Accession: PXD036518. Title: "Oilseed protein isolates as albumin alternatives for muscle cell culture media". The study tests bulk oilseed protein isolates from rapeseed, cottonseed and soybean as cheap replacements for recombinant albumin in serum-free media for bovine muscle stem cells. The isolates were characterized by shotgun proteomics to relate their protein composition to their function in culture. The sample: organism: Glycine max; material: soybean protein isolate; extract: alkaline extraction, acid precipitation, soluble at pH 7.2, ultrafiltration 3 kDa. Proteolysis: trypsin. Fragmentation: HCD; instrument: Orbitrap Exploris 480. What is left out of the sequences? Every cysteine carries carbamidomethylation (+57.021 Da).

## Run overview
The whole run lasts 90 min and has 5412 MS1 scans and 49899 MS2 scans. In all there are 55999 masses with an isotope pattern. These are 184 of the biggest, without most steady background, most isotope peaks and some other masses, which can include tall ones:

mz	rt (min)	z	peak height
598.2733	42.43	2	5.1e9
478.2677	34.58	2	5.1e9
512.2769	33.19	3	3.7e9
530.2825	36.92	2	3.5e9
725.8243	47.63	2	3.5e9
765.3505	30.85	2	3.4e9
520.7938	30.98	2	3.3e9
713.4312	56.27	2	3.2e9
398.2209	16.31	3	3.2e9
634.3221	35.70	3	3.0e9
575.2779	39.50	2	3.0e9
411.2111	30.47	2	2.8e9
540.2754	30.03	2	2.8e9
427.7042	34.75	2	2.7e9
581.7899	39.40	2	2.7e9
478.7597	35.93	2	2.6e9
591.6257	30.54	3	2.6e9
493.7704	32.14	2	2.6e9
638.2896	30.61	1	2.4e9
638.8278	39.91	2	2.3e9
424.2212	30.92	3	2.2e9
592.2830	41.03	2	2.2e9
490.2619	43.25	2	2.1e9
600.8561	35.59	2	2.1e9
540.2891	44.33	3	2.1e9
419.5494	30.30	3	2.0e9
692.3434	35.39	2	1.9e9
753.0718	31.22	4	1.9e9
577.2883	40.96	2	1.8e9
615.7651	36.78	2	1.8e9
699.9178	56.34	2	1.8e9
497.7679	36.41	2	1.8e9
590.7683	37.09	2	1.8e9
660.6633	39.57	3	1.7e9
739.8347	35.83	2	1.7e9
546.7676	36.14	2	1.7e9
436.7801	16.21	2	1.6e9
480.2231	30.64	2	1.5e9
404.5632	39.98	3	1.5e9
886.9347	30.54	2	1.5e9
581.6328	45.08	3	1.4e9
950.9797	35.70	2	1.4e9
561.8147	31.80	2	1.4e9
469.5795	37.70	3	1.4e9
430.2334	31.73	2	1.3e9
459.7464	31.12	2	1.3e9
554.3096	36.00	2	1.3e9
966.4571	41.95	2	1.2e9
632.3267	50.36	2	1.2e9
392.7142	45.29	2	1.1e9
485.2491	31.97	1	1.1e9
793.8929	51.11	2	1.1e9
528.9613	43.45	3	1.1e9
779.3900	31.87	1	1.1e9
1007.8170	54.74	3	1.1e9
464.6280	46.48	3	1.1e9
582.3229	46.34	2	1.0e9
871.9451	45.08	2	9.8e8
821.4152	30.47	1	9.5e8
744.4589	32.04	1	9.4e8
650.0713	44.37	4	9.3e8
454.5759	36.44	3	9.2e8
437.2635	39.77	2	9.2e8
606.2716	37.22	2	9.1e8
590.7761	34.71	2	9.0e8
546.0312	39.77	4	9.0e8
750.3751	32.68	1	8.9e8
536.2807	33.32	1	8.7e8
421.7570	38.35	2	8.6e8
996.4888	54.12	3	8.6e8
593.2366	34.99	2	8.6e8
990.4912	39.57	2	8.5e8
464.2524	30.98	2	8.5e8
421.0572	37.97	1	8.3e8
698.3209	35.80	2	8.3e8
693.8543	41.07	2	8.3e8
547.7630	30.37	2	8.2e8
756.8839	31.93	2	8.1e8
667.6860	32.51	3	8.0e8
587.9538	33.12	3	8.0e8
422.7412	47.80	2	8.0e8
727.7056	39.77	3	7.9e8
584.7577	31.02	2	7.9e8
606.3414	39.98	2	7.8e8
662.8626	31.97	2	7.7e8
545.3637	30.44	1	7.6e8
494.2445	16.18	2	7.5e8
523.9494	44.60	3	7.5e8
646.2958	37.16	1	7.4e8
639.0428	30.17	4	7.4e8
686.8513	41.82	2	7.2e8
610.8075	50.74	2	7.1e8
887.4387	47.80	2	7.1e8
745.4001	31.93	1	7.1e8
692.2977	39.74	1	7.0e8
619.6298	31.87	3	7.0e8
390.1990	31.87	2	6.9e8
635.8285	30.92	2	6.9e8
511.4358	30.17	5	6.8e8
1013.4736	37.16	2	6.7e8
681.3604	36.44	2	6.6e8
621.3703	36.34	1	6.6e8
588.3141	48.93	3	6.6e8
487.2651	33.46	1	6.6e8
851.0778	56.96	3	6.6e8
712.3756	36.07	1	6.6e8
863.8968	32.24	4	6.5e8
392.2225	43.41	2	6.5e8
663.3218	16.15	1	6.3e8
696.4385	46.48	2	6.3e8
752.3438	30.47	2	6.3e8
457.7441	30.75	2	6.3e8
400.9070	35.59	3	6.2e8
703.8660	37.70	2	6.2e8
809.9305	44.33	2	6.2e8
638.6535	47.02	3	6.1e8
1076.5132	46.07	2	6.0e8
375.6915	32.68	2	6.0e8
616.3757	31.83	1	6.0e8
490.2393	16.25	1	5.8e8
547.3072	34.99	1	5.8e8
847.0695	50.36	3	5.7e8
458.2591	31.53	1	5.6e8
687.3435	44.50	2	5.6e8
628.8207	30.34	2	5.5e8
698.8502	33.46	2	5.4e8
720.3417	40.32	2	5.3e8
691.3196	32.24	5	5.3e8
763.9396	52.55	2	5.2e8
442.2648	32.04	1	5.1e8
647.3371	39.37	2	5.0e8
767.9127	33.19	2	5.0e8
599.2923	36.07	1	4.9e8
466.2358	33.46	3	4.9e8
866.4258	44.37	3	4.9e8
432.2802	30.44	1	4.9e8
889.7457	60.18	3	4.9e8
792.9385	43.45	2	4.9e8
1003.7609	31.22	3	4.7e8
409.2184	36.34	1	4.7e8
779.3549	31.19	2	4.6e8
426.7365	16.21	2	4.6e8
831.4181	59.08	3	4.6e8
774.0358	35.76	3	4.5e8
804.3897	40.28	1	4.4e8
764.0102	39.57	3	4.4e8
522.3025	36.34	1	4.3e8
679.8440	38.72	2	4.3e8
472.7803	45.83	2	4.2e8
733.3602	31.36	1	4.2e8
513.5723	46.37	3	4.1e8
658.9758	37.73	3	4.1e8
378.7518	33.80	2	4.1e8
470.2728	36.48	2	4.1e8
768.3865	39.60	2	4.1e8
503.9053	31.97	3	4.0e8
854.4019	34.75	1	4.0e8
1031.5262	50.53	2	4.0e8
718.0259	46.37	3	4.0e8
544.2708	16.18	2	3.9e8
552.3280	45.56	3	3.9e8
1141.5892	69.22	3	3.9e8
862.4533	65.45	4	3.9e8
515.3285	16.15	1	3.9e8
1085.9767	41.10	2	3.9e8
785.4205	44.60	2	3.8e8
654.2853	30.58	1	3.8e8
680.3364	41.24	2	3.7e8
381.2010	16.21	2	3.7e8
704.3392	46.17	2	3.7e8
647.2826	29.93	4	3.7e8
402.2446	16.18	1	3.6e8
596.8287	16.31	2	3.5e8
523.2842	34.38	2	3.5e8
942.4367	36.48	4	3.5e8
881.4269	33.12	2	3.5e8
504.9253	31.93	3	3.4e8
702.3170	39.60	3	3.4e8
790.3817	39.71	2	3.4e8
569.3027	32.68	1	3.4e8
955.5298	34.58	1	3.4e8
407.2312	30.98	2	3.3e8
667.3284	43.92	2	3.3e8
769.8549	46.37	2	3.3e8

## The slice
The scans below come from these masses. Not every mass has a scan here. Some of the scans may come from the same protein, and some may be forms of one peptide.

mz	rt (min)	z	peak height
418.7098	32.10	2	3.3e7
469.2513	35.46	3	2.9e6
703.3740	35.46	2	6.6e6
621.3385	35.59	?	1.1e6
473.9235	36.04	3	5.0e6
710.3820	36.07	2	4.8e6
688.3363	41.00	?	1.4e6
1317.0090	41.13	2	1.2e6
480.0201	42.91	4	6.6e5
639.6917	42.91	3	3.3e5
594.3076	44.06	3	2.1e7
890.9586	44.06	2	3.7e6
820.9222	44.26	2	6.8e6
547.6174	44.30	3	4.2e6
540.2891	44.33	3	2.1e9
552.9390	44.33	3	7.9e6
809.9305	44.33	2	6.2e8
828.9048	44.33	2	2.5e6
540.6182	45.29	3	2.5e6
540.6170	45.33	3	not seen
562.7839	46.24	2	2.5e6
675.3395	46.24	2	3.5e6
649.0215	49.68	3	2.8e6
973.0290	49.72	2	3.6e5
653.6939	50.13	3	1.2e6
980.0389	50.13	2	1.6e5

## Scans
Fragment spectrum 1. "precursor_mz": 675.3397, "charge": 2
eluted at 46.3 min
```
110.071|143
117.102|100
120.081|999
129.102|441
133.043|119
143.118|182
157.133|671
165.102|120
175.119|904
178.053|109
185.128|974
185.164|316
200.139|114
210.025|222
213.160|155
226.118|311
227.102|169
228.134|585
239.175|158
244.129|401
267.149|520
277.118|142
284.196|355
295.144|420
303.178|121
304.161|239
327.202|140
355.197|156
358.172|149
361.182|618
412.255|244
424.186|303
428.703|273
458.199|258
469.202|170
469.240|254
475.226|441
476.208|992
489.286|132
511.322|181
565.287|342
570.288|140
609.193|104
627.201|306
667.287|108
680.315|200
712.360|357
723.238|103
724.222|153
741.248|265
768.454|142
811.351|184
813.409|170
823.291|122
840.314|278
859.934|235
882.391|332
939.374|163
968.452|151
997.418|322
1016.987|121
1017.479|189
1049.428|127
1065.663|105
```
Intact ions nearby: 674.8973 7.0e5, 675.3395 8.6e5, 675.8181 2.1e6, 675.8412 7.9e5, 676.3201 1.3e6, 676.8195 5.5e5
Match: FFEITPEKNPQ (0.99)
Protein: Beta-conglycinin alpha subunit 1 (CG-3, P0DO16) (or a close relative)
Fragment assignments: imm(F) (120.081) | y2-H2O+ (226.118) | y2-NH3+ (227.102) | y2+ (244.129) | a2+ (267.149) | b2+ (295.144) | internal-PEK (355.197) | y3+ (358.172) | b3+ (424.186) | y4-NH3+ (469.240) | y6+ (712.360) | y7+ (813.409)

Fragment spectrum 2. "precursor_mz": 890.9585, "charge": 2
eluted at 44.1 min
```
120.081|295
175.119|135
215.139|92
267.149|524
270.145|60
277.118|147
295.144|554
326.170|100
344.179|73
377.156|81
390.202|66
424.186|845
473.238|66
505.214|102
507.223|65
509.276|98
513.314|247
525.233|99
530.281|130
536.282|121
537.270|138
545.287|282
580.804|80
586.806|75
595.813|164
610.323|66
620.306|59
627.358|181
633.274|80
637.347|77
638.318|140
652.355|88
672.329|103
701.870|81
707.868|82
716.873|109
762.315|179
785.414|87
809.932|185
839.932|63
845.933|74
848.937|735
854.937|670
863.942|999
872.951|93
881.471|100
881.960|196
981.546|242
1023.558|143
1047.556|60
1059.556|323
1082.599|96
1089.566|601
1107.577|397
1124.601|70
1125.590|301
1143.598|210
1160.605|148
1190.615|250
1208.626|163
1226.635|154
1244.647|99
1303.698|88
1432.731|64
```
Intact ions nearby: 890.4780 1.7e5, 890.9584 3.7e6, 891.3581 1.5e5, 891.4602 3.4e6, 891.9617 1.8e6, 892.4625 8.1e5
Compared with scan 1, this peptide measures about 431.24 Da heavier. Recurring here: scan 1's b2+ and b3+. Moved by the same mass: that scan's y6+ to 1143.598 (y8+ here), y7+ to 1244.647 (y9+ here).
Match: FFEITPEK(hex)NPQLR (0.90)
Protein: Beta-conglycinin alpha subunit 1 (CG-3, P0DO16) (or a close relative)
Fragment assignments: imm(F) (120.081) | y1+ (175.119) | a2+ (267.149) | b2+ (295.144) | internal-EIT-H2O (326.170) | internal-EIT (344.179) | internal-FEI (390.202) | b3+ (424.186) | a4+ (509.276) | y4+ (513.314) | b4+ (537.270) | a5+ (610.323) | b5-H2O+ (620.306) | y5+ (627.358) | b5+ (638.318) | p-H2O++ (881.960) | y8-H2O+ (1125.590) | y8+ (1143.598) | y9-H2O+ (1226.635) | y9+ (1244.647)

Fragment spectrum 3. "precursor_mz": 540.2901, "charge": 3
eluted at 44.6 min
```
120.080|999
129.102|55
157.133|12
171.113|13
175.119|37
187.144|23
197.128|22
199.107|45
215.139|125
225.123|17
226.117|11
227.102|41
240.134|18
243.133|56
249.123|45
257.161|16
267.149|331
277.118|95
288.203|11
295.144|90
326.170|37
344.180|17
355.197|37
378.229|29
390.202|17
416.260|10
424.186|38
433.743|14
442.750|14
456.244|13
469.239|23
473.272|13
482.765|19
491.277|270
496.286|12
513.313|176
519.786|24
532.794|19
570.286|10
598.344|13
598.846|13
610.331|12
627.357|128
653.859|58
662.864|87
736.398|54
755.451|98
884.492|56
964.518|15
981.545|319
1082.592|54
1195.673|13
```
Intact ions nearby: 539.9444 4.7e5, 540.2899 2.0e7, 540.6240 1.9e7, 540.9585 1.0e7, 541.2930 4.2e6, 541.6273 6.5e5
Against scan 2, this peptide measures about 162.05 Da lighter. The peaks in common include that scan's b2+, b3+, y1+, y4+ and y5+. Shifted by that mass: that scan's y8+ to 981.545, y9+ to 1082.592.
Match: FFEITPEKNPQLR (0.99)
Protein: Beta-conglycinin alpha subunit 1 (CG-3, P0DO16) (or a close relative)
Fragment assignments: imm(F) (120.080) | internal-TP-CO (171.113) | y1+ (175.119) | internal-IT-CO (187.144) | internal-IT-H2O (197.128) | internal-TP (199.107) | internal-IT (215.139) | internal-EI-H2O (225.123) | internal-PQ (226.117) | internal-PE (227.102) | internal-EI (243.133) | internal-FE-CO (249.123) | y4++ (257.161) | a2+ (267.149) | internal-FE (277.118) | y2+ (288.203) | b2+ (295.144) | internal-EIT-H2O (326.170) | internal-EIT (344.180) | internal-PEK (355.197) | y6++ (378.229) | internal-FEI (390.202) | y3+ (416.260) | b3+ (424.186) | y7-H2O++ (433.743) | y7++ (442.750) | internal-TPEK (456.244) | internal-PEKN (469.239) | y8-NH3++ (482.765) | y8++ (491.277) | y4-NH3+ (496.286) | y4+ (513.313) | y9-H2O++ (532.794) | y10++ (598.344) | y10++ 13C (598.846) | y5-NH3+ (610.331) | y5+ (627.357) | y11-H2O++ (653.859) | y11++ (662.864) | y12++ (736.398) | y6+ (755.451) | y7+ (884.492) | y8-NH3+ (964.518) | y8+ (981.545) | y9+ (1082.592) | y10+ (1195.673)

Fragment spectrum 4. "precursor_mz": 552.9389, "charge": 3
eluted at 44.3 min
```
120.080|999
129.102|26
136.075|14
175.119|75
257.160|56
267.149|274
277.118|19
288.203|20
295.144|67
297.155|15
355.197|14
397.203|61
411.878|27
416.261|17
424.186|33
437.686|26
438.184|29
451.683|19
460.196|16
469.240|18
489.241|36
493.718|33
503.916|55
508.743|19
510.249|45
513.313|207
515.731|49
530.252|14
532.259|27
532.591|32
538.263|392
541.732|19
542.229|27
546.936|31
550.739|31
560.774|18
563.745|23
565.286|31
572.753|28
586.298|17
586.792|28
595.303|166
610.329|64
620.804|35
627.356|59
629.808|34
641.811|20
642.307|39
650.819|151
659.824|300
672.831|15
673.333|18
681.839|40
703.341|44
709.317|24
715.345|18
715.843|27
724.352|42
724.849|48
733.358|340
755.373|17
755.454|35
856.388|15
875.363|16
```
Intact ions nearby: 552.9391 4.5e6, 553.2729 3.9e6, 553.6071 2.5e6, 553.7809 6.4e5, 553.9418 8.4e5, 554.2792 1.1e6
Against scan 3, this peptide measures about 37.95 Da heavier. The peaks in common include that scan's b3+, y1+, y2+, y3+, y4+, y4++, y5+ and y6+. Moved by the same mass, divided by the ion's charge: that scan's y8++ to 510.249, y11++ to 681.839, y12++ to 755.373.
Match: FFEITPEKNPQLR with a calcium ion in place of two protons (+37.947 Da) (unlocalised) (0.90)
Protein: Beta-conglycinin alpha subunit 1 (CG-3, P0DO16) (or a close relative)
Fragment assignments: imm(F) (120.080) | y1+ (175.119) | y4++ (257.160) | a2+ (267.149) | internal-FE (277.118) | y2+ (288.203) | b2+ (295.144) | y10+++ (411.878) | y3+ (416.261) | b3+ (424.186) | y12+++ (503.916) | y8++ (510.249) | y4+ (513.313) | b8++ (515.731) | p-H2O+++ (546.936) | y9++ (560.774) | b9-H2O++ (563.745) | b9++ (572.753) | y5-NH3+ (610.329) | y5+ (627.356) | y11-H2O++ (672.831) | y11-H2O++ 13C (673.333) | y11++ (681.839) | y12++ (755.373) | y6+ (755.454)

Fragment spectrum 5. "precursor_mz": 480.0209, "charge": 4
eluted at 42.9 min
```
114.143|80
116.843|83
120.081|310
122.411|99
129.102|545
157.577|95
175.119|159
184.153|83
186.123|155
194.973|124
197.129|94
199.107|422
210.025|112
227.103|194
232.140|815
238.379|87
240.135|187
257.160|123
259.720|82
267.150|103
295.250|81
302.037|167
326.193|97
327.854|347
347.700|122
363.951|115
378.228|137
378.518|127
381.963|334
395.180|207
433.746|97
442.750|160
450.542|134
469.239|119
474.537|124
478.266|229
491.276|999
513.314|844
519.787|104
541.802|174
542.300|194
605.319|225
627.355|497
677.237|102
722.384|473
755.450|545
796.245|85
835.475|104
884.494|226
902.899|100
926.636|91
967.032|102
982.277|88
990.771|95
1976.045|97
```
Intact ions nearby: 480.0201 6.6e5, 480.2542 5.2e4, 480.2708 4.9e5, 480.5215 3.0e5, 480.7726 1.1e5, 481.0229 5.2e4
Against scan 3, the neutral mass is about 298.21 Da heavier. The peaks in common include that scan's y4+, y4++, y5+, y6+, y6++, y7+, y7++ and y8++. Shifted by that mass: that scan's b3+ to 722.384 (b6+ here).
Match: LGKFFEITPEKNPQLR (0.99)
Protein: Beta-conglycinin alpha subunit 1 (CG-3, P0DO16)
Fragment assignments: imm(F) (120.081) | y1+ (175.119) | internal-GK (186.123) | internal-TP (199.107) | internal-PE (227.103) | y4++ (257.160) | y8+++ (327.854) | y6++ (378.228) | y7-H2O++ (433.746) | y7++ (442.750) | internal-PEKN (469.239) | y8++ (491.276) | y4+ (513.314) | y9++ (541.802) | y9++ 13C (542.300) | y5+ (627.355) | b6+ (722.384) | y6+ (755.450) | b7+ (835.475) | y7+ (884.494)

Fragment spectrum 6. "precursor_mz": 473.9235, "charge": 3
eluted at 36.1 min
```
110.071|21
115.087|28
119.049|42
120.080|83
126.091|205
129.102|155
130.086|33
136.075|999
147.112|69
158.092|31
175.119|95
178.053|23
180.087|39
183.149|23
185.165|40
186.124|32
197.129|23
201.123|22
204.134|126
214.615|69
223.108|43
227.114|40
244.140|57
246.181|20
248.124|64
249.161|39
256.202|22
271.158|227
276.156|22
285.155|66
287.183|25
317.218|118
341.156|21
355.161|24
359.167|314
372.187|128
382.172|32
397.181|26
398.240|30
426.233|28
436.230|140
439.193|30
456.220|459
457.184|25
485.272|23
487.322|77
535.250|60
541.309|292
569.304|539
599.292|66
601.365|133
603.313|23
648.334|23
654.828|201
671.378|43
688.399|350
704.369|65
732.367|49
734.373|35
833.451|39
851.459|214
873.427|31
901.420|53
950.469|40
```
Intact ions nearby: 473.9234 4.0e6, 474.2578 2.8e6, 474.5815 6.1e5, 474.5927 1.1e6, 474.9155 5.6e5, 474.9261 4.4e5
Match: SRDPIYSNK(ac)LGK (0.90)
Protein: Beta-conglycinin alpha subunit 1 (CG-3, P0DO16) (or a close relative)
Fragment assignments: imm(K(ac)-NH3) (126.091) | y1-H2O+ (129.102) | y1-NH3+ (130.086) | imm(Y) (136.075) | y1+ (147.112) | b3++ (180.087) | y2-H2O+ (186.124) | y2+ (204.134) | b2-NH3+ (227.114) | b2+ (244.140) | b5++ (285.155) | y3+ (317.218) | b3-H2O+ (341.156) | b3+ (359.167) | internal-SNK(ac) (372.187) | internal-NK(ac)L (398.240) | y7++ (426.233) | b4-NH3+ (439.193) | b4+ (456.220) | internal-SNK(ac)L (485.272) | y4+ (487.322) | internal-YSNK(ac) (535.250) | a5+ (541.309) | b5+ (569.304) | y5+ (601.365) | y6+ (688.399) | a6+ (704.369) | b6+ (732.367) | y7-H2O+ (833.451) | y7+ (851.459)

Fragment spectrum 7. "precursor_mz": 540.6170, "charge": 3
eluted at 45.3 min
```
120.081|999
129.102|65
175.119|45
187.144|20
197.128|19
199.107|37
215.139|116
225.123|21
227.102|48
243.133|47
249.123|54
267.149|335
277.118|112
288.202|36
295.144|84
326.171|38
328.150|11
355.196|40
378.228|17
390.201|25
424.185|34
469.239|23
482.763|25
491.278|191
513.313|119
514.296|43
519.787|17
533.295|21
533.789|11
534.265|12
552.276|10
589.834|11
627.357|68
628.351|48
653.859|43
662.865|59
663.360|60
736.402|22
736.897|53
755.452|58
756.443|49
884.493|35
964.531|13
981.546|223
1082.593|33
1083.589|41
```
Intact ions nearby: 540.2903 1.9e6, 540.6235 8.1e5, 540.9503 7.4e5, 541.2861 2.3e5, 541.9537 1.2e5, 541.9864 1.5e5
Match: no reliable match

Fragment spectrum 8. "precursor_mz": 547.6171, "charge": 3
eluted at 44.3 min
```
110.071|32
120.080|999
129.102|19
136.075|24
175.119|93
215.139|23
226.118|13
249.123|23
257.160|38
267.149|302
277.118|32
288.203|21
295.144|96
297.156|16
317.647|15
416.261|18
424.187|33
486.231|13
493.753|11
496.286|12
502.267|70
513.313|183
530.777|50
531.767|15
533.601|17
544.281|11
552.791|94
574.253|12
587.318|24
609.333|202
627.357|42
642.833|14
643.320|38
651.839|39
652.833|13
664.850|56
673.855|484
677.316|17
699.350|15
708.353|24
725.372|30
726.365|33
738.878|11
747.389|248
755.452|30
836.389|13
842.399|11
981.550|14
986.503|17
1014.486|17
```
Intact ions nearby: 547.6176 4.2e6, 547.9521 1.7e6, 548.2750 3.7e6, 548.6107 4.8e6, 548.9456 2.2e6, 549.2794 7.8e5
Relative to scan 3, this peptide measures about 21.98 Da heavier. Recurring here: that scan's b3+, y1+, y2+, y3+, y4+, y4++, y5+ and y6+. Shifted by that mass, divided by the ion's charge: scan 3's y8++ to 502.267, y10++ to 609.333, y11++ to 673.855, y12++ to 747.389.
Match: FFEITPEKNPQLR with a sodium ion in place of a proton (+21.982 Da) (unlocalised) (0.90)
Protein: Beta-conglycinin alpha subunit 1 (CG-3, P0DO16) (or a close relative)
Fragment assignments: imm(F) (120.080) | y1+ (175.119) | internal-IT (215.139) | internal-PQ (226.118) | internal-FE-CO (249.123) | y4++ (257.160) | a2+ (267.149) | internal-FE (277.118) | y2+ (288.203) | b2+ (295.144) | y3+ (416.261) | b3+ (424.187) | y8-NH3++ (493.753) | y4-NH3+ (496.286) | y8++ (502.267) | y4+ (513.313) | y9-NH3++ (544.281) | y9++ (552.791) | y10++ (609.333) | y5+ (627.357) | y11-H2O++ (664.850) | y11++ (673.855) | y12-NH3++ (738.878) | y12++ (747.389) | y6+ (755.452) | y8-NH3+ (986.503) | b8+ (1014.486)

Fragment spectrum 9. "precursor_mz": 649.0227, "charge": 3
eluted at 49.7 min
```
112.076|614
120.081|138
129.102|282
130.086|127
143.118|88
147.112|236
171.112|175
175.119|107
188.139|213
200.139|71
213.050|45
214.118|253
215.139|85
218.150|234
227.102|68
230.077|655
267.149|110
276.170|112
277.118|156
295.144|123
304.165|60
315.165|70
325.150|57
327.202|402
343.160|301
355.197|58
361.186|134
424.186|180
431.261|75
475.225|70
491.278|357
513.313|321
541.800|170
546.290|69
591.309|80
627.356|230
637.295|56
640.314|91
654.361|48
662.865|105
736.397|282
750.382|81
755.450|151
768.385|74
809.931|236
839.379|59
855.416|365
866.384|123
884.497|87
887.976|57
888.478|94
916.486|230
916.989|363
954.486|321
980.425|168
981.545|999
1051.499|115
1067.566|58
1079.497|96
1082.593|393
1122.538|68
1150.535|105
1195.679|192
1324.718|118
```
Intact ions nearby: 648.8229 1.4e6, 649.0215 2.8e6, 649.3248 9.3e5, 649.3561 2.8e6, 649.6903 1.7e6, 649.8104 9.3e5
Compared with scan 5, this peptide measures about 27.99 Da heavier. Recurring here: scan 5's y1+, y4+, y5+, y6+, y7+, y8++ and y9++. Shifted by that mass: scan 5's b6+ to 750.382.
Match: LGK(fo)FFEITPEKNPQLR (0.90)
Protein: Beta-conglycinin alpha subunit 1 (CG-3, P0DO16)
Fragment assignments: imm(F) (120.081) | a2+ (143.118) | b2+ (171.112) | y1+ (175.119) | internal-GK(fo) (214.118) | internal-IT (215.139) | internal-PE (227.102) | internal-FF-CO (267.149) | internal-K(fo)F-CO (276.170) | internal-FE (277.118) | internal-FF (295.144) | internal-K(fo)F (304.165) | b3+ (327.202) | internal-PEK (355.197) | internal-GK(fo)F (361.186) | internal-FFE (424.186) | y8++ (491.278) | y4+ (513.313) | y9++ (541.800) | y5+ (627.356) | y11++ (662.865) | y12++ (736.397) | b6+ (750.382) | y6+ (755.450) | y13++ (809.931) | y7+ (884.497) | y14++ (887.976) | y14++ 13C (888.478) | y15++ (916.486) | y15++ 13C (916.989) | y8+ (981.545) | y9+ (1082.593) | y10+ (1195.679) | y11+ (1324.718)

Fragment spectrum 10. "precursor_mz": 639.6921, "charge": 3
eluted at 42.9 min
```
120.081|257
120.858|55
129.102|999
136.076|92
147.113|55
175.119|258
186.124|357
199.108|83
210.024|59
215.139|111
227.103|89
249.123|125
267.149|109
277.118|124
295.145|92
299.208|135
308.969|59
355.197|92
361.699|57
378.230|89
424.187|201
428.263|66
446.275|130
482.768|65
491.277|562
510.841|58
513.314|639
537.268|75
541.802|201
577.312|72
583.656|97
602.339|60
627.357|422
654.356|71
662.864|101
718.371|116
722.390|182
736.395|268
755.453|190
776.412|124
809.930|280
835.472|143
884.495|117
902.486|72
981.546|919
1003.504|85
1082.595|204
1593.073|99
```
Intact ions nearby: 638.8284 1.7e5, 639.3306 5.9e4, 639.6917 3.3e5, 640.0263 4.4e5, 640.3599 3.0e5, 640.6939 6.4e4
Same neutral mass as scan 5, in a different charge state and at about the same time. Shared peaks include scan 5's y1+, y4+, y5+, y6+, y6++, y7+, y8++ and y9++.
Match: LGKFFEITPEKNPQLR (0.99)
Protein: Beta-conglycinin alpha subunit 1 (CG-3, P0DO16)
Fragment assignments: imm(F) (120.081) | y1+ (175.119) | internal-GK (186.124) | internal-TP (199.108) | internal-IT (215.139) | internal-PE (227.103) | internal-FE-CO (249.123) | internal-FF-CO (267.149) | internal-FE (277.118) | internal-FF (295.145) | b3+ (299.208) | internal-PEK (355.197) | b6++ (361.699) | y6++ (378.230) | internal-FFE (424.187) | b4-H2O+ (428.263) | b4+ (446.275) | y8-NH3++ (482.768) | y8++ (491.277) | y4+ (513.314) | internal-FFEI (537.268) | y9++ (541.802) | y5+ (627.357) | y11-NH3++ (654.356) | y11++ (662.864) | b6+ (722.390) | y12++ (736.395) | y6+ (755.453) | y13++ (809.930) | b7+ (835.472) | y7+ (884.495) | y15++ (902.486) | y8+ (981.546) | y9+ (1082.595)

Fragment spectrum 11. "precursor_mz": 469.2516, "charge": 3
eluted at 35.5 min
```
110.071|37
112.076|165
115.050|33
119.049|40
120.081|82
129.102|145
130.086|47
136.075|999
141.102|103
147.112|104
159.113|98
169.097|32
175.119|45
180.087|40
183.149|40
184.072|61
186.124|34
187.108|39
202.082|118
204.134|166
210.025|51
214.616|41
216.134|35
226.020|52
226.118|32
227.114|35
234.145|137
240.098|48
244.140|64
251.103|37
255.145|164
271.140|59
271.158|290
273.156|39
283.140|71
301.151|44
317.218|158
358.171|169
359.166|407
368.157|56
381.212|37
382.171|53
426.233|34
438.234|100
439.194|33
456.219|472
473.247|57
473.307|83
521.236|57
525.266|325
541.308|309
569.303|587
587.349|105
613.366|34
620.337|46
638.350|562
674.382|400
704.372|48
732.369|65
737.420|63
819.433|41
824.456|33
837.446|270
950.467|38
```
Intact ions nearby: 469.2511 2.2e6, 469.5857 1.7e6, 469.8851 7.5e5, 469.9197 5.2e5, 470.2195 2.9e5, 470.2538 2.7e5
Against scan 6, this peptide measures about 14.02 Da lighter. Shared peaks include that scan's b3+, b3++, b4+, b5+, b6+, y1+, y2+ and y3+. Shifted by that mass: scan 6's y4+ to 473.307, y5+ to 587.349, y6+ to 674.382, y7+ to 837.446.
Match: SRDPIYSNK(fo)LGK (0.90)
Protein: Beta-conglycinin alpha subunit 1 (CG-3, P0DO16) (or a close relative)
Fragment assignments: y1-H2O+ (129.102) | y1-NH3+ (130.086) | imm(Y) (136.075) | y1+ (147.112) | y3++ (159.113) | b3++ (180.087) | internal-SN-H2O (184.072) | y2-H2O+ (186.124) | y2-NH3+ (187.108) | internal-SN (202.082) | y2+ (204.134) | b2-NH3+ (227.114) | b2+ (244.140) | internal-YS (251.103) | internal-NK(fo) (271.140) | y3+ (317.218) | b6-NH3++ (358.171) | b3+ (359.166) | b4-NH3+ (439.194) | b4+ (456.219) | y4+ (473.307) | internal-YSNK(fo) (521.236) | a5+ (541.308) | b5+ (569.303) | y5+ (587.349) | y6+ (674.382) | a6+ (704.372) | b6+ (732.369) | y7-H2O+ (819.433) | y7+ (837.446)

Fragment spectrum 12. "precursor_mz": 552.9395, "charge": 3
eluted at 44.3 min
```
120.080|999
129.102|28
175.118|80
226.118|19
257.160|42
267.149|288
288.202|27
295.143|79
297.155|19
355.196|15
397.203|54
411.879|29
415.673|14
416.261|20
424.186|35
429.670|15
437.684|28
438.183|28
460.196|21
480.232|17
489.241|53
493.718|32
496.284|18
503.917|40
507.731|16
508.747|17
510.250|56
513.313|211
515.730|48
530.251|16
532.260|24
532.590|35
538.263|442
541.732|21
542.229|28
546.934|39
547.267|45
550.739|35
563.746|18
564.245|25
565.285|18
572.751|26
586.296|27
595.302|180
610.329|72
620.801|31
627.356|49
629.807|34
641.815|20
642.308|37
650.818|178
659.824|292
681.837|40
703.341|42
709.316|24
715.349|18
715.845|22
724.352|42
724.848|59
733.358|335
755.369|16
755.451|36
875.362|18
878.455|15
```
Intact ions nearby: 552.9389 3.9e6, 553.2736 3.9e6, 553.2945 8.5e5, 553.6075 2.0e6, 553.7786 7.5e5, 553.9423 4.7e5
Same precursor as scan 4 and at about the same time. Recurring here: scan 4's y4++, y5+, y6+, y8++, y10+++, y11++, y12++ and y12+++.
Match: FFEITPEKNPQLR with a calcium ion in place of two protons (+37.947 Da); the site is not settled (0.90)
Protein: Beta-conglycinin alpha subunit 1 (CG-3, P0DO16) (or a close relative)
Fragment assignments: imm(F) (120.080) | y1+ (175.118) | internal-PQ (226.118) | y4++ (257.160) | a2+ (267.149) | y2+ (288.202) | b2+ (295.143) | y10+++ (411.879) | y3+ (416.261) | b3+ (424.186) | y4-NH3+ (496.284) | y12+++ (503.917) | y8++ (510.250) | y4+ (513.313) | b8++ (515.730) | p-H2O+++ (546.934) | p-NH3+++ (547.267) | b9-H2O++ (563.746) | b9-H2O++ 13C (564.245) | b9++ (572.751) | y5-NH3+ (610.329) | y5+ (627.356) | y11++ (681.837) | y12++ (755.369) | y6+ (755.451)

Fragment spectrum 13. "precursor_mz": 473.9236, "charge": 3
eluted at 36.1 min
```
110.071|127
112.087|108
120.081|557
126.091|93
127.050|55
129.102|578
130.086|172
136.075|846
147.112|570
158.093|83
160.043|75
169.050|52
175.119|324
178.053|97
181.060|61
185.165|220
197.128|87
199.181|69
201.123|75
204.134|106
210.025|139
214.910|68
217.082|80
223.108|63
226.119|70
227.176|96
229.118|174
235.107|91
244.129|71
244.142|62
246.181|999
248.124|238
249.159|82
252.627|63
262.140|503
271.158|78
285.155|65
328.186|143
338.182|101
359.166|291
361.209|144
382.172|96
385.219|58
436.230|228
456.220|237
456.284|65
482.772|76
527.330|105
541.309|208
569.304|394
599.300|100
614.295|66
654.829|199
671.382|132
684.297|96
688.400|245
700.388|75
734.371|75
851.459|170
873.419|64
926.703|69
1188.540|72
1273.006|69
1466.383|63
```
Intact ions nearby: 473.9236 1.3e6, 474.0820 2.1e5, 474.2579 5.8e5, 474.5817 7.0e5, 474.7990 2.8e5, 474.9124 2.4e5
The same precursor as scan 6 and at about the same time. Shared peaks include that scan's b3+, b4+, b5+, b5++, y1+, y2+, y6+ and y7+.
Match: SRDPIYSNK(ac)LGK (0.85) or something unlisted (0.15)
Protein: Beta-conglycinin alpha subunit 1 (CG-3, P0DO16) (or a close relative)
Fragment assignments: imm(R-NH3) (112.087) | imm(K(ac)-NH3) (126.091) | y1-H2O+ (129.102) | y1-NH3+ (130.086) | imm(Y) (136.075) | y1+ (147.112) | y2+ (204.134) | b2+ (244.142) | b5++ (285.155) | b3+ (359.166) | b4+ (456.220) | y8++ (482.772) | a5+ (541.309) | b5+ (569.304) | y6+ (688.400) | y7+ (851.459)

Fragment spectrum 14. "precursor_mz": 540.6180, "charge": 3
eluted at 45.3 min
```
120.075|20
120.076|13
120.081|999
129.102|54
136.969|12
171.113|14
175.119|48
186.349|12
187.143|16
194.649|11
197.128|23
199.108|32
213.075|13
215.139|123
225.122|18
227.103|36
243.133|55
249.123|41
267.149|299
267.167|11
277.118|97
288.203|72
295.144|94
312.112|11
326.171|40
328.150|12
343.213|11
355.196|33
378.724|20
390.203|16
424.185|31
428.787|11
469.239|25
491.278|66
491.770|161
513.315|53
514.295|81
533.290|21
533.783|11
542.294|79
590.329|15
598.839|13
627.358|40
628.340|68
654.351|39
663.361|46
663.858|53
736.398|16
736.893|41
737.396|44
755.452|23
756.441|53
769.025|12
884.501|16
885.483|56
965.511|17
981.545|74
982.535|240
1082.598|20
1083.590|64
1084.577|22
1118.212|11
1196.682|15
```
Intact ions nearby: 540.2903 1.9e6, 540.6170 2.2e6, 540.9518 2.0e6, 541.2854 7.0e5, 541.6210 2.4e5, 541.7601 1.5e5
Against scan 3, this peptide measures about 0.98 Da heavier. Recurring here: that scan's b2+, b3+, y1+, y2+ and y4+. Shifted by that mass, divided by the ion's charge: that scan's y5+ to 628.340, y6+ to 756.441, y6++ to 378.724, y7+ to 885.483, y8+ to 982.535.
Match: FFEITPEKN(deam)PQLR (0.75) or FFEITPEKNPQ(deam)LR (0.25)
Localization is not certain.
Protein: Beta-conglycinin alpha subunit 1 (CG-3, P0DO16) (or a close relative)
Fragment assignments (first sequence): imm(F) (120.081) | internal-TP-CO (171.113) | y1+ (175.119) | internal-IT-CO (187.143) | internal-IT-H2O (197.128) | internal-TP (199.108) | internal-IT (215.139) | internal-EI-H2O (225.122) | internal-PE (227.103) | internal-EI (243.133) | internal-FE-CO (249.123) | a2+ (267.149) | internal-FE (277.118) | y2+ (288.203) | b2+ (295.144) | internal-TPE (328.150) | internal-PEK (355.196) | y6++ (378.724) | internal-FEI (390.203) | b3+ (424.185) | internal-KN(deam)PQ (469.239) | y8++ (491.770) | y4+ (513.315) | y9-H2O++ (533.290) | y9-NH3++ (533.783) | y9++ (542.294) | y10-NH3++ (590.329) | y10++ (598.839) | y5+ (628.340) | y11-H2O++ (654.351) | y11++ (663.361) | y11++ 13C (663.858) | y12++ (736.893) | y12++ 13C (737.396) | y6+ (756.441) | y7+ (885.483) | y8-NH3+ (965.511) | y8+ (982.535) | y9+ (1083.590) | y10+ (1196.682)

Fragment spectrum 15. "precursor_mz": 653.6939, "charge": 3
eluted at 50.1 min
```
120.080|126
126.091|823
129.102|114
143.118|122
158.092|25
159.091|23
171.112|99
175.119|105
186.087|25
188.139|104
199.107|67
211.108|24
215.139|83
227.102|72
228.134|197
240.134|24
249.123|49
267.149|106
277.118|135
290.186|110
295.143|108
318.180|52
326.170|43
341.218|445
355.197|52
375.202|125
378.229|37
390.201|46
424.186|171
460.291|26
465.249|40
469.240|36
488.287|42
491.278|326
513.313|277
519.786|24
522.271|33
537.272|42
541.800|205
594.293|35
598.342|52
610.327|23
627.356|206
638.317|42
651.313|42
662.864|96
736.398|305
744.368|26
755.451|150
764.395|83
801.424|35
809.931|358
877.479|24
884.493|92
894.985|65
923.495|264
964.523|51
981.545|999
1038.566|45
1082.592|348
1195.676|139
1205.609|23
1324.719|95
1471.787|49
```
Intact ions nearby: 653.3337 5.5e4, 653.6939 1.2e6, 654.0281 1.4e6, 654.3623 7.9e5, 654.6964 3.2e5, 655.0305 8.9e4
Compared with scan 5, this peptide measures about 42.01 Da heavier. The peaks in common include scan 5's y1+, y4+, y5+, y6+, y6++, y7+, y8++ and y9++. Shifted by that mass: scan 5's b6+ to 764.395, b7+ to 877.479.
Match: LGK(ac)FFEITPEKNPQLR (0.90)
Protein: Beta-conglycinin alpha subunit 1 (CG-3, P0DO16)
Fragment assignments: imm(F) (120.080) | imm(K(ac)-NH3) (126.091) | a2+ (143.118) | y1-NH3+ (158.092) | b2+ (171.112) | y1+ (175.119) | internal-TP (199.107) | internal-IT (215.139) | internal-PE (227.102) | internal-GK(ac) (228.134) | internal-FE-CO (249.123) | internal-FF-CO (267.149) | internal-FE (277.118) | internal-FF (295.143) | b5++ (318.180) | b3+ (341.218) | internal-PEK (355.197) | internal-GK(ac)F (375.202) | y6++ (378.229) | internal-FEI (390.201) | internal-FFE (424.186) | a4+ (460.291) | internal-K(ac)FF (465.249) | internal-PEKN (469.240) | b4+ (488.287) | y8++ (491.278) | y4+ (513.313) | internal-GK(ac)FF (522.271) | internal-FFEI (537.272) | y9++ (541.800) | internal-K(ac)FFE (594.293) | y10++ (598.342) | y5-NH3+ (610.327) | y5+ (627.356) | y11++ (662.864) | y12++ (736.398) | y6+ (755.451) | b6+ (764.395) | y13-NH3++ (801.424) | y13++ (809.931) | b7+ (877.479) | y7+ (884.493) | y14++ (894.985) | y15++ (923.495) | y8-NH3+ (964.523) | y8+ (981.545) | y9+ (1082.592) | y10+ (1195.676) | y11+ (1324.719) | y12+ (1471.787)

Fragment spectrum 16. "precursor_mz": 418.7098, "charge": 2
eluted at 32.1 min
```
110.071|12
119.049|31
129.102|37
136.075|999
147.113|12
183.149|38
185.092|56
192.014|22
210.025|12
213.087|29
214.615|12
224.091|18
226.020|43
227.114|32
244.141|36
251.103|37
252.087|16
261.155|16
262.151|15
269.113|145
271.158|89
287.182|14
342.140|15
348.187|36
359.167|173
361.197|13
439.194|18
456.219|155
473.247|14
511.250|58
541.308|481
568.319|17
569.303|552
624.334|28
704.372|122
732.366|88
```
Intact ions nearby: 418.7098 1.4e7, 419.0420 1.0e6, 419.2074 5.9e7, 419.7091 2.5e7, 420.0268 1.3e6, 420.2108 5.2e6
Match: DPIYSNK (0.99)
Protein: Beta-conglycinin alpha subunit 1 (CG-3, P0DO16) (or a close relative)
Fragment assignments: y1-H2O+ (129.102) | imm(Y) (136.075) | y1+ (147.113) | a2+ (185.092) | b2+ (213.087) | y2+ (261.155) | y3+ (348.187) | y6++ (361.197) | y4+ (511.250) | y5+ (624.334)

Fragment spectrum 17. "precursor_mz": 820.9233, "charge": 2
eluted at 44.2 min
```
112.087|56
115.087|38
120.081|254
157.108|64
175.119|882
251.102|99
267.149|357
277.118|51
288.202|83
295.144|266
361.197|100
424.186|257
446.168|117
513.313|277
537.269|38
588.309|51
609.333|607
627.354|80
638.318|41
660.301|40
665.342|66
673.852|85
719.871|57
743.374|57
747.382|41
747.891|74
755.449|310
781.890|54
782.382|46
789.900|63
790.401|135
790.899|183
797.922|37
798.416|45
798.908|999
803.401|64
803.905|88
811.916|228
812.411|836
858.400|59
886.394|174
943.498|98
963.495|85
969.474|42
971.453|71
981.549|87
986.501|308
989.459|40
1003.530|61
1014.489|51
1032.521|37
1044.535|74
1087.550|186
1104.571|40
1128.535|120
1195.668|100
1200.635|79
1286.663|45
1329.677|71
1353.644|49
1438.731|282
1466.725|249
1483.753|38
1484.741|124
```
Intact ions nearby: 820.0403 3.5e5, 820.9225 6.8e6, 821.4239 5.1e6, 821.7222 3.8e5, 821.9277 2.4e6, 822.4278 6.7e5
The same neutral mass as scan 8, in a different charge state and at about the same time. Shared peaks include scan 8's y1+, y2+, y4+, y5+, y6+, y10++, y11++ and y12++.
Match: FFEITPEKNPQLR with a sodium ion in place of a proton (+21.982 Da); the site is not settled (0.90)
Protein: Beta-conglycinin alpha subunit 1 (CG-3, P0DO16) (or a close relative)
Fragment assignments: imm(R-NH3) (112.087) | imm(F) (120.081) | y1-H2O+ (157.108) | y1+ (175.119) | a2+ (267.149) | internal-FE (277.118) | y2+ (288.202) | b2+ (295.144) | b3+ (424.186) | y4+ (513.313) | b4+ (537.269) | y10++ (609.333) | y5+ (627.354) | b5+ (638.318) | y11-NH3++ (665.342) | y11++ (673.852) | y12++ (747.382) | y6+ (755.449) | p-H2O++ (811.916) | p-NH3++ (812.411) | a7+ (858.400) | b7+ (886.394) | y8-NH3+ (986.501) | y8+ (1003.530) | b8+ (1014.489) | y9-NH3+ (1087.550) | y9+ (1104.571) | b9+ (1128.535) | y10-NH3+ (1200.635) | y11-NH3+ (1329.677) | b11+ (1353.644) | a12+ (1438.731) | b12+ (1466.725)

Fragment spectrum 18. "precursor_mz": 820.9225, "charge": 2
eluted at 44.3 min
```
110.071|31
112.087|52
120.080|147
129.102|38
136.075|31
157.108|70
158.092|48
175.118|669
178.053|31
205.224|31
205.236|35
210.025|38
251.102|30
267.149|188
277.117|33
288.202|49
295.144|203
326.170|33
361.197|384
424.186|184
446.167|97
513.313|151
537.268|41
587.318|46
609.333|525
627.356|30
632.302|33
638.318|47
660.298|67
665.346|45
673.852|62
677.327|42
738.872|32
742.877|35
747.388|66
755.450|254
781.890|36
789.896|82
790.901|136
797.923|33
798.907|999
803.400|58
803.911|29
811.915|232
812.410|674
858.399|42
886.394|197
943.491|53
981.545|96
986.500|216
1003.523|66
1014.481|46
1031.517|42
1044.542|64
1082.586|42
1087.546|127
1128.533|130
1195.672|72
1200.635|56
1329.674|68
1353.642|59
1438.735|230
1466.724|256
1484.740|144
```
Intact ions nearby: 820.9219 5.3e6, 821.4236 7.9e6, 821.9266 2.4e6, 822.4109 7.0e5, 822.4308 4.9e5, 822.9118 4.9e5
The same neutral mass as scan 8, in a different charge state and at about the same time. A modification may sit on another residue here, which would move the fragments between the two sites. Shared peaks include scan 8's b8+, y1+, y2+, y4+, y5+, y6+, y11++ and y12++.
Match: FFEITPEKNPQLR plus a sodium ion in place of a proton (+21.982 Da), site not determined (0.90)
Protein: Beta-conglycinin alpha subunit 1 (CG-3, P0DO16) (or a close relative)
Fragment assignments: imm(R-NH3) (112.087) | imm(F) (120.080) | y1-H2O+ (157.108) | y1-NH3+ (158.092) | y1+ (175.118) | a2+ (267.149) | y2+ (288.202) | b2+ (295.144) | b3+ (446.167) | y4+ (513.313) | y5+ (627.356) | a5+ (632.302) | b5+ (660.298) | y11-NH3++ (665.346) | y11++ (673.852) | b11++ (677.327) | y12-NH3++ (738.872) | y12++ (747.388) | y6+ (755.450) | p-H2O++ (811.915) | p-NH3++ (812.410) | a7+ (858.399) | b7+ (886.394) | y8+ (981.545) | a8+ (986.500) | b8+ (1014.481) | y9+ (1082.586) | b9+ (1128.533) | y10+ (1195.672) | y11-NH3+ (1329.674) | b11+ (1353.642) | a12+ (1438.735) | b12+ (1466.724)

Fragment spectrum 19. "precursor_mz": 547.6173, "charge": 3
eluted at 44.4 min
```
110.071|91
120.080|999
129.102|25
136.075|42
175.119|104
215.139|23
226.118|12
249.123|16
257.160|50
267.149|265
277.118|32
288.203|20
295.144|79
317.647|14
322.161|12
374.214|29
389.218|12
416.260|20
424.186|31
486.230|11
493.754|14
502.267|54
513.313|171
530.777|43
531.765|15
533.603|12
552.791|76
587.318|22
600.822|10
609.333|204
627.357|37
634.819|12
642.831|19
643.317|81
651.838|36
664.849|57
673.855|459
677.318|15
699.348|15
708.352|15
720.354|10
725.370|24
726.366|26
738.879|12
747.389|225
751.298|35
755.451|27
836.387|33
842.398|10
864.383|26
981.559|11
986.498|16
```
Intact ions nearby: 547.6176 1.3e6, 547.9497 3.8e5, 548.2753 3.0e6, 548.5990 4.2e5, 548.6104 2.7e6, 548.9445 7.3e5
The same neutral mass as scan 18, at another charge and at about the same time. A modification may sit on another residue here, which would move the fragments between the two sites. Shared peaks include that scan's b11++, y1+, y2+, y4+, y5+, y6+, y11++ and y12++.
Match: FFEITPEKNPQLR, carrying a sodium ion in place of a proton (+21.982 Da) at an undetermined site (0.90)
Protein: Beta-conglycinin alpha subunit 1 (CG-3, P0DO16) (or a close relative)
Fragment assignments: imm(F) (120.080) | y1+ (175.119) | internal-IT (215.139) | internal-PQ (226.118) | internal-FE-CO (249.123) | y4++ (257.160) | a2+ (267.149) | internal-FE (277.118) | y2+ (288.203) | b2+ (295.144) | y3+ (416.260) | b3+ (424.186) | y8-NH3++ (493.754) | y8++ (502.267) | y4+ (513.313) | y9++ (552.791) | y10-NH3++ (600.822) | y10++ (609.333) | y5+ (627.357) | y11-H2O++ (664.849) | y11++ (673.855) | b11++ (677.318) | y12-NH3++ (738.879) | y12++ (747.389) | y6+ (755.451) | y8-NH3+ (986.498)

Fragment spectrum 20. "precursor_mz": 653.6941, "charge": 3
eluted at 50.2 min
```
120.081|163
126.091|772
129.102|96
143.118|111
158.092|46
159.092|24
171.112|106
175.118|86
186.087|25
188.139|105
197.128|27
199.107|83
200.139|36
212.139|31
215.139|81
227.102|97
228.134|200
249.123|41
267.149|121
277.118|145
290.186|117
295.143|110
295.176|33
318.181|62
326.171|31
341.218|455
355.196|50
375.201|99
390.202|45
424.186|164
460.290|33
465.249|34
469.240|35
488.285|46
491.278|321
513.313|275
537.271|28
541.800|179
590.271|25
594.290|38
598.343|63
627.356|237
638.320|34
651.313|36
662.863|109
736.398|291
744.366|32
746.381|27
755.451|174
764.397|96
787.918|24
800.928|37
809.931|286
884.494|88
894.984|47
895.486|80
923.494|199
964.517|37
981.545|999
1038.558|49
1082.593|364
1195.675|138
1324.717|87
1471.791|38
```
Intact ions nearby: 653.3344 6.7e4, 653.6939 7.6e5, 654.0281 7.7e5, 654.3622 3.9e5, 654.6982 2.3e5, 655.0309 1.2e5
Same precursor as scan 15 and at about the same time. The peaks in common include that scan's y10++, y11+, y11++, y12+, y12++, y13++, y14++ and y15++.
Match: LGK(ac)FFEITPEKNPQLR (0.90)
Protein: Beta-conglycinin alpha subunit 1 (CG-3, P0DO16)
Fragment assignments: imm(F) (120.081) | imm(K(ac)-NH3) (126.091) | a2+ (143.118) | y1-NH3+ (158.092) | b2+ (171.112) | y1+ (175.118) | internal-IT-H2O (197.128) | internal-TP (199.107) | internal-GK(ac)-CO (200.139) | internal-IT (215.139) | internal-PE (227.102) | internal-GK(ac) (228.134) | internal-FE-CO (249.123) | internal-FF-CO (267.149) | internal-FE (277.118) | internal-FF (295.143) | b5++ (318.181) | b3+ (341.218) | internal-PEK (355.196) | internal-GK(ac)F (375.201) | internal-FEI (390.202) | internal-FFE (424.186) | a4+ (460.290) | internal-K(ac)FF (465.249) | internal-PEKN (469.240) | b4+ (488.285) | y8++ (491.278) | y4+ (513.313) | internal-FFEI (537.271) | y9++ (541.800) | internal-K(ac)FFE (594.290) | y10++ (598.343) | y5+ (627.356) | y11++ (662.863) | y12++ (736.398) | b6-H2O+ (746.381) | y6+ (755.451) | b6+ (764.397) | y13-H2O++ (800.928) | y13++ (809.931) | y7+ (884.494) | y14++ (894.984) | y14++ 13C (895.486) | y15++ (923.494) | y8-NH3+ (964.517) | y8+ (981.545) | y9+ (1082.593) | y10+ (1195.675) | y11+ (1324.717) | y12+ (1471.791)

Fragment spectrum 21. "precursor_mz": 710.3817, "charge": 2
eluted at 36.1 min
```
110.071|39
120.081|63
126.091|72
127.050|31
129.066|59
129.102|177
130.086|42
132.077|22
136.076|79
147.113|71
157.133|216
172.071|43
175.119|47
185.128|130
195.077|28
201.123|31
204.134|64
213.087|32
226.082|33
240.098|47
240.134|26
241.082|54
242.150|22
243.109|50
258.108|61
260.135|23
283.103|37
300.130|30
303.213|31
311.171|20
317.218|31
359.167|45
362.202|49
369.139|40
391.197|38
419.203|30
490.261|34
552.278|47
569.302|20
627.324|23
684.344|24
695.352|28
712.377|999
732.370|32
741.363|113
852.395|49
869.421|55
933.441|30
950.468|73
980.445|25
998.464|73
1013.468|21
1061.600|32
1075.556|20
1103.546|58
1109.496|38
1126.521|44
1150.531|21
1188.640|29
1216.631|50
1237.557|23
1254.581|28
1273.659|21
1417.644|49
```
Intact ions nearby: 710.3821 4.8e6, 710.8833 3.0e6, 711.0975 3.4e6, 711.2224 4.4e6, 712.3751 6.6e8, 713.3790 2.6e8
Same neutral mass as scan 13, in a different charge state and at about the same time. The peaks in common include that scan's b3+, b5+, y1+ and y2+.
Match: SRDPIYSNK(ac)LGK (0.90)
Protein: Beta-conglycinin alpha subunit 1 (CG-3, P0DO16) (or a close relative)
Fragment assignments: imm(K(ac)-NH3) (126.091) | y1-H2O+ (129.102) | y1-NH3+ (130.086) | imm(Y) (136.076) | y1+ (147.113) | y2+ (204.134) | y3+ (317.218) | b3+ (359.167) | b9++ (552.278) | b5+ (569.302) | b6+ (732.370) | b8+ (933.441) | y9+ (1061.600) | a9+ (1075.556) | b9+ (1103.546) | a10+ (1188.640) | b10+ (1216.631) | b11+ (1273.659)

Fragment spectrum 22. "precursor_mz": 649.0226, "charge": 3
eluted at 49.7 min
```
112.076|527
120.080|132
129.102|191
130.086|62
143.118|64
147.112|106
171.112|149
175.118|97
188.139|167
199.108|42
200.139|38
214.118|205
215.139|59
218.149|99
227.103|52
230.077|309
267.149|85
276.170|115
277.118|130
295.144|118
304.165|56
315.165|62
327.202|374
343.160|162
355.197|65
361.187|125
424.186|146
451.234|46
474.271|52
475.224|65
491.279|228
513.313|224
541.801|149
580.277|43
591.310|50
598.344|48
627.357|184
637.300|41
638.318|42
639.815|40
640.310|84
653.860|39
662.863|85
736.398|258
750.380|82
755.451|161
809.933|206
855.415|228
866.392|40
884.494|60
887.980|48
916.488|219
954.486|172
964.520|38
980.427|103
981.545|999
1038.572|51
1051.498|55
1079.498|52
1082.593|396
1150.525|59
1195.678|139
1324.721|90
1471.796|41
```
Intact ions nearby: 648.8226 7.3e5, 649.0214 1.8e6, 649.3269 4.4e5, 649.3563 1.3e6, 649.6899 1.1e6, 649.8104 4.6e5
Same precursor as scan 9 and at about the same time. Shared peaks include scan 9's y9++, y10+, y11+, y11++, y12++, y13++, y14++ and y15++.
Match: LGK(fo)FFEITPEKNPQLR (0.90)
Protein: Beta-conglycinin alpha subunit 1 (CG-3, P0DO16)
Fragment assignments: imm(F) (120.080) | a2+ (143.118) | b2+ (171.112) | y1+ (175.118) | internal-TP (199.108) | internal-GK(fo) (214.118) | internal-IT (215.139) | internal-PE (227.103) | internal-FF-CO (267.149) | internal-K(fo)F-CO (276.170) | internal-FE (277.118) | internal-FF (295.144) | internal-K(fo)F (304.165) | b3+ (327.202) | internal-PEK (355.197) | internal-GK(fo)F (361.187) | internal-FFE (424.186) | internal-K(fo)FF (451.234) | b4+ (474.271) | y8++ (491.279) | y4+ (513.313) | y9++ (541.801) | internal-K(fo)FFE (580.277) | y10++ (598.344) | y5+ (627.357) | y11-H2O++ (653.860) | y11++ (662.863) | y12++ (736.398) | b6+ (750.380) | y6+ (755.451) | y13++ (809.933) | y7+ (884.494) | y14++ (887.980) | y15++ (916.488) | b8+ (964.520) | y8+ (981.545) | y9+ (1082.593) | y10+ (1195.678) | y11+ (1324.721) | y12+ (1471.796)

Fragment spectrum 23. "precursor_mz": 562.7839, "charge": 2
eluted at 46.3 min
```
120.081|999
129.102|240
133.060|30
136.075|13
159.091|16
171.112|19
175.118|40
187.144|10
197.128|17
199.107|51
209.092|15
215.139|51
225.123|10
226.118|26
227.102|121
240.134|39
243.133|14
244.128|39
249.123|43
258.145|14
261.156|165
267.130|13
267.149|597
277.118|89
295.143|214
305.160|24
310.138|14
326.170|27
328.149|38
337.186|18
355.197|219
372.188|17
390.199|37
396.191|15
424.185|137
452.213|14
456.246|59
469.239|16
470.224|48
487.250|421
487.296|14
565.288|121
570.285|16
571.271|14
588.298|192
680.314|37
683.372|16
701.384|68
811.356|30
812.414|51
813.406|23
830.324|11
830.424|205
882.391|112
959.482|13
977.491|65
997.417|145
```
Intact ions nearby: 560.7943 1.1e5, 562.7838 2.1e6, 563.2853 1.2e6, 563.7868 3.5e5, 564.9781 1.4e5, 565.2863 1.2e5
Relative to scan 1, the neutral mass is about 225.11 Da lighter. The two peak together, so the shorter may have broken off the longer in the ion source. Recurring here: that scan's b2+ and b3+. Shifted by that mass: that scan's y3+ to 133.060 (y1+ here), y6+ to 487.250 (y4+ here), y7+ to 588.298 (y5+ here).
Match: FFEITPEKN (0.99)
Protein: Beta-conglycinin alpha subunit 1 (CG-3, P0DO16) (or a close relative)
Fragment assignments: imm(F) (120.081) | y1+ (133.060) | internal-TP-CO (171.112) | internal-IT-CO (187.144) | internal-IT-H2O (197.128) | internal-TP (199.107) | internal-PE-H2O (209.092) | internal-IT (215.139) | internal-EI-H2O (225.123) | internal-PE (227.102) | internal-EK-H2O (240.134) | internal-EI (243.133) | y4++ (244.128) | internal-FE-CO (249.123) | internal-EK (258.145) | y2+ (261.156) | a2+ (267.149) | internal-FE (277.118) | b2+ (295.143) | internal-TPE-H2O (310.138) | internal-TPE (328.149) | internal-PEK-H2O (337.186) | internal-PEK (355.197) | y3-H2O+ (372.188) | y3+ (390.199) | a3+ (396.191) | b3+ (424.185) | internal-TPEK (456.246) | y4-H2O+ (469.239) | y4-NH3+ (470.224) | y4+ (487.250) | y5-H2O+ (570.285) | y5-NH3+ (571.271) | y5+ (588.298) | y6-H2O+ (683.372) | y6+ (701.384) | y7-H2O+ (812.414) | y7+ (830.424) | y8-H2O+ (959.482) | y8+ (977.491)

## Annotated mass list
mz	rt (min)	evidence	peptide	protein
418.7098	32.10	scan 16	DPIYSNK	CG-3 (or a close relative)
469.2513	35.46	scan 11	SRDPIYSNK(fo)LGK	CG-3 (or a close relative)
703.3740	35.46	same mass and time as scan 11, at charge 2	SRDPIYSNK(fo)LGK	CG-3 (or a close relative)
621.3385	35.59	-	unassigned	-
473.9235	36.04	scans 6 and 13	SRDPIYSNK(ac)LGK	CG-3 (or a close relative)
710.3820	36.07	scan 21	SRDPIYSNK(ac)LGK	CG-3 (or a close relative)
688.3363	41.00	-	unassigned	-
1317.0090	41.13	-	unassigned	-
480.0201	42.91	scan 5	LGKFFEITPEKNPQLR	CG-3
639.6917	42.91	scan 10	LGKFFEITPEKNPQLR	CG-3
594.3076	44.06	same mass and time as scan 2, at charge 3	FFEITPEK(hex)NPQLR	CG-3 (or a close relative)
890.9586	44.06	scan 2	FFEITPEK(hex)NPQLR	CG-3 (or a close relative)
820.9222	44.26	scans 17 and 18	FFEITPEKNPQLR + a sodium ion in place of a proton (+21.982 Da) (site open)	CG-3 (or a close relative)
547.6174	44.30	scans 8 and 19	FFEITPEKNPQLR plus a sodium ion in place of a proton (+21.982 Da), site not determined	CG-3 (or a close relative)
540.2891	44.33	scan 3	FFEITPEKNPQLR	CG-3 (or a close relative)
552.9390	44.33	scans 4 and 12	FFEITPEKNPQLR + a calcium ion in place of two protons (+37.947 Da) (site open)	CG-3 (or a close relative)
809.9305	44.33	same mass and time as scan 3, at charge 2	FFEITPEKNPQLR	CG-3 (or a close relative)
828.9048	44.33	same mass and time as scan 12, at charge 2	FFEITPEKNPQLR with a calcium ion in place of two protons (+37.947 Da); the site is not settled	CG-3 (or a close relative)
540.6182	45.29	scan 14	FFEITPEKN(deam)PQLR (site uncertain)	CG-3 (or a close relative)
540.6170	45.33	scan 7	unassigned	-
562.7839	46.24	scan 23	FFEITPEKN	CG-3 (or a close relative)
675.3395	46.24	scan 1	FFEITPEKNPQ	CG-3 (or a close relative)
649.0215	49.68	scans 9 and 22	LGK(fo)FFEITPEKNPQLR	CG-3
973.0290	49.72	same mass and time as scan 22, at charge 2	LGK(fo)FFEITPEKNPQLR	CG-3
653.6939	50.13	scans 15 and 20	LGK(ac)FFEITPEKNPQLR	CG-3
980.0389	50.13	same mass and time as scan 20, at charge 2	LGK(ac)FFEITPEKNPQLR	CG-3

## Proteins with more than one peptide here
- Scans 1, 2, 3, 4, 5, 6, 8, 9, 10, 11, 12, 13, 14, 15, 16, 17, 18, 19, 20, 21, 22 and 23: 6 peptides of Beta-conglycinin alpha subunit 1 (CG-3, P0DO16). These scans cover residues 410-434 of its 605 residues. 5 of the peptides could also come from a close relative.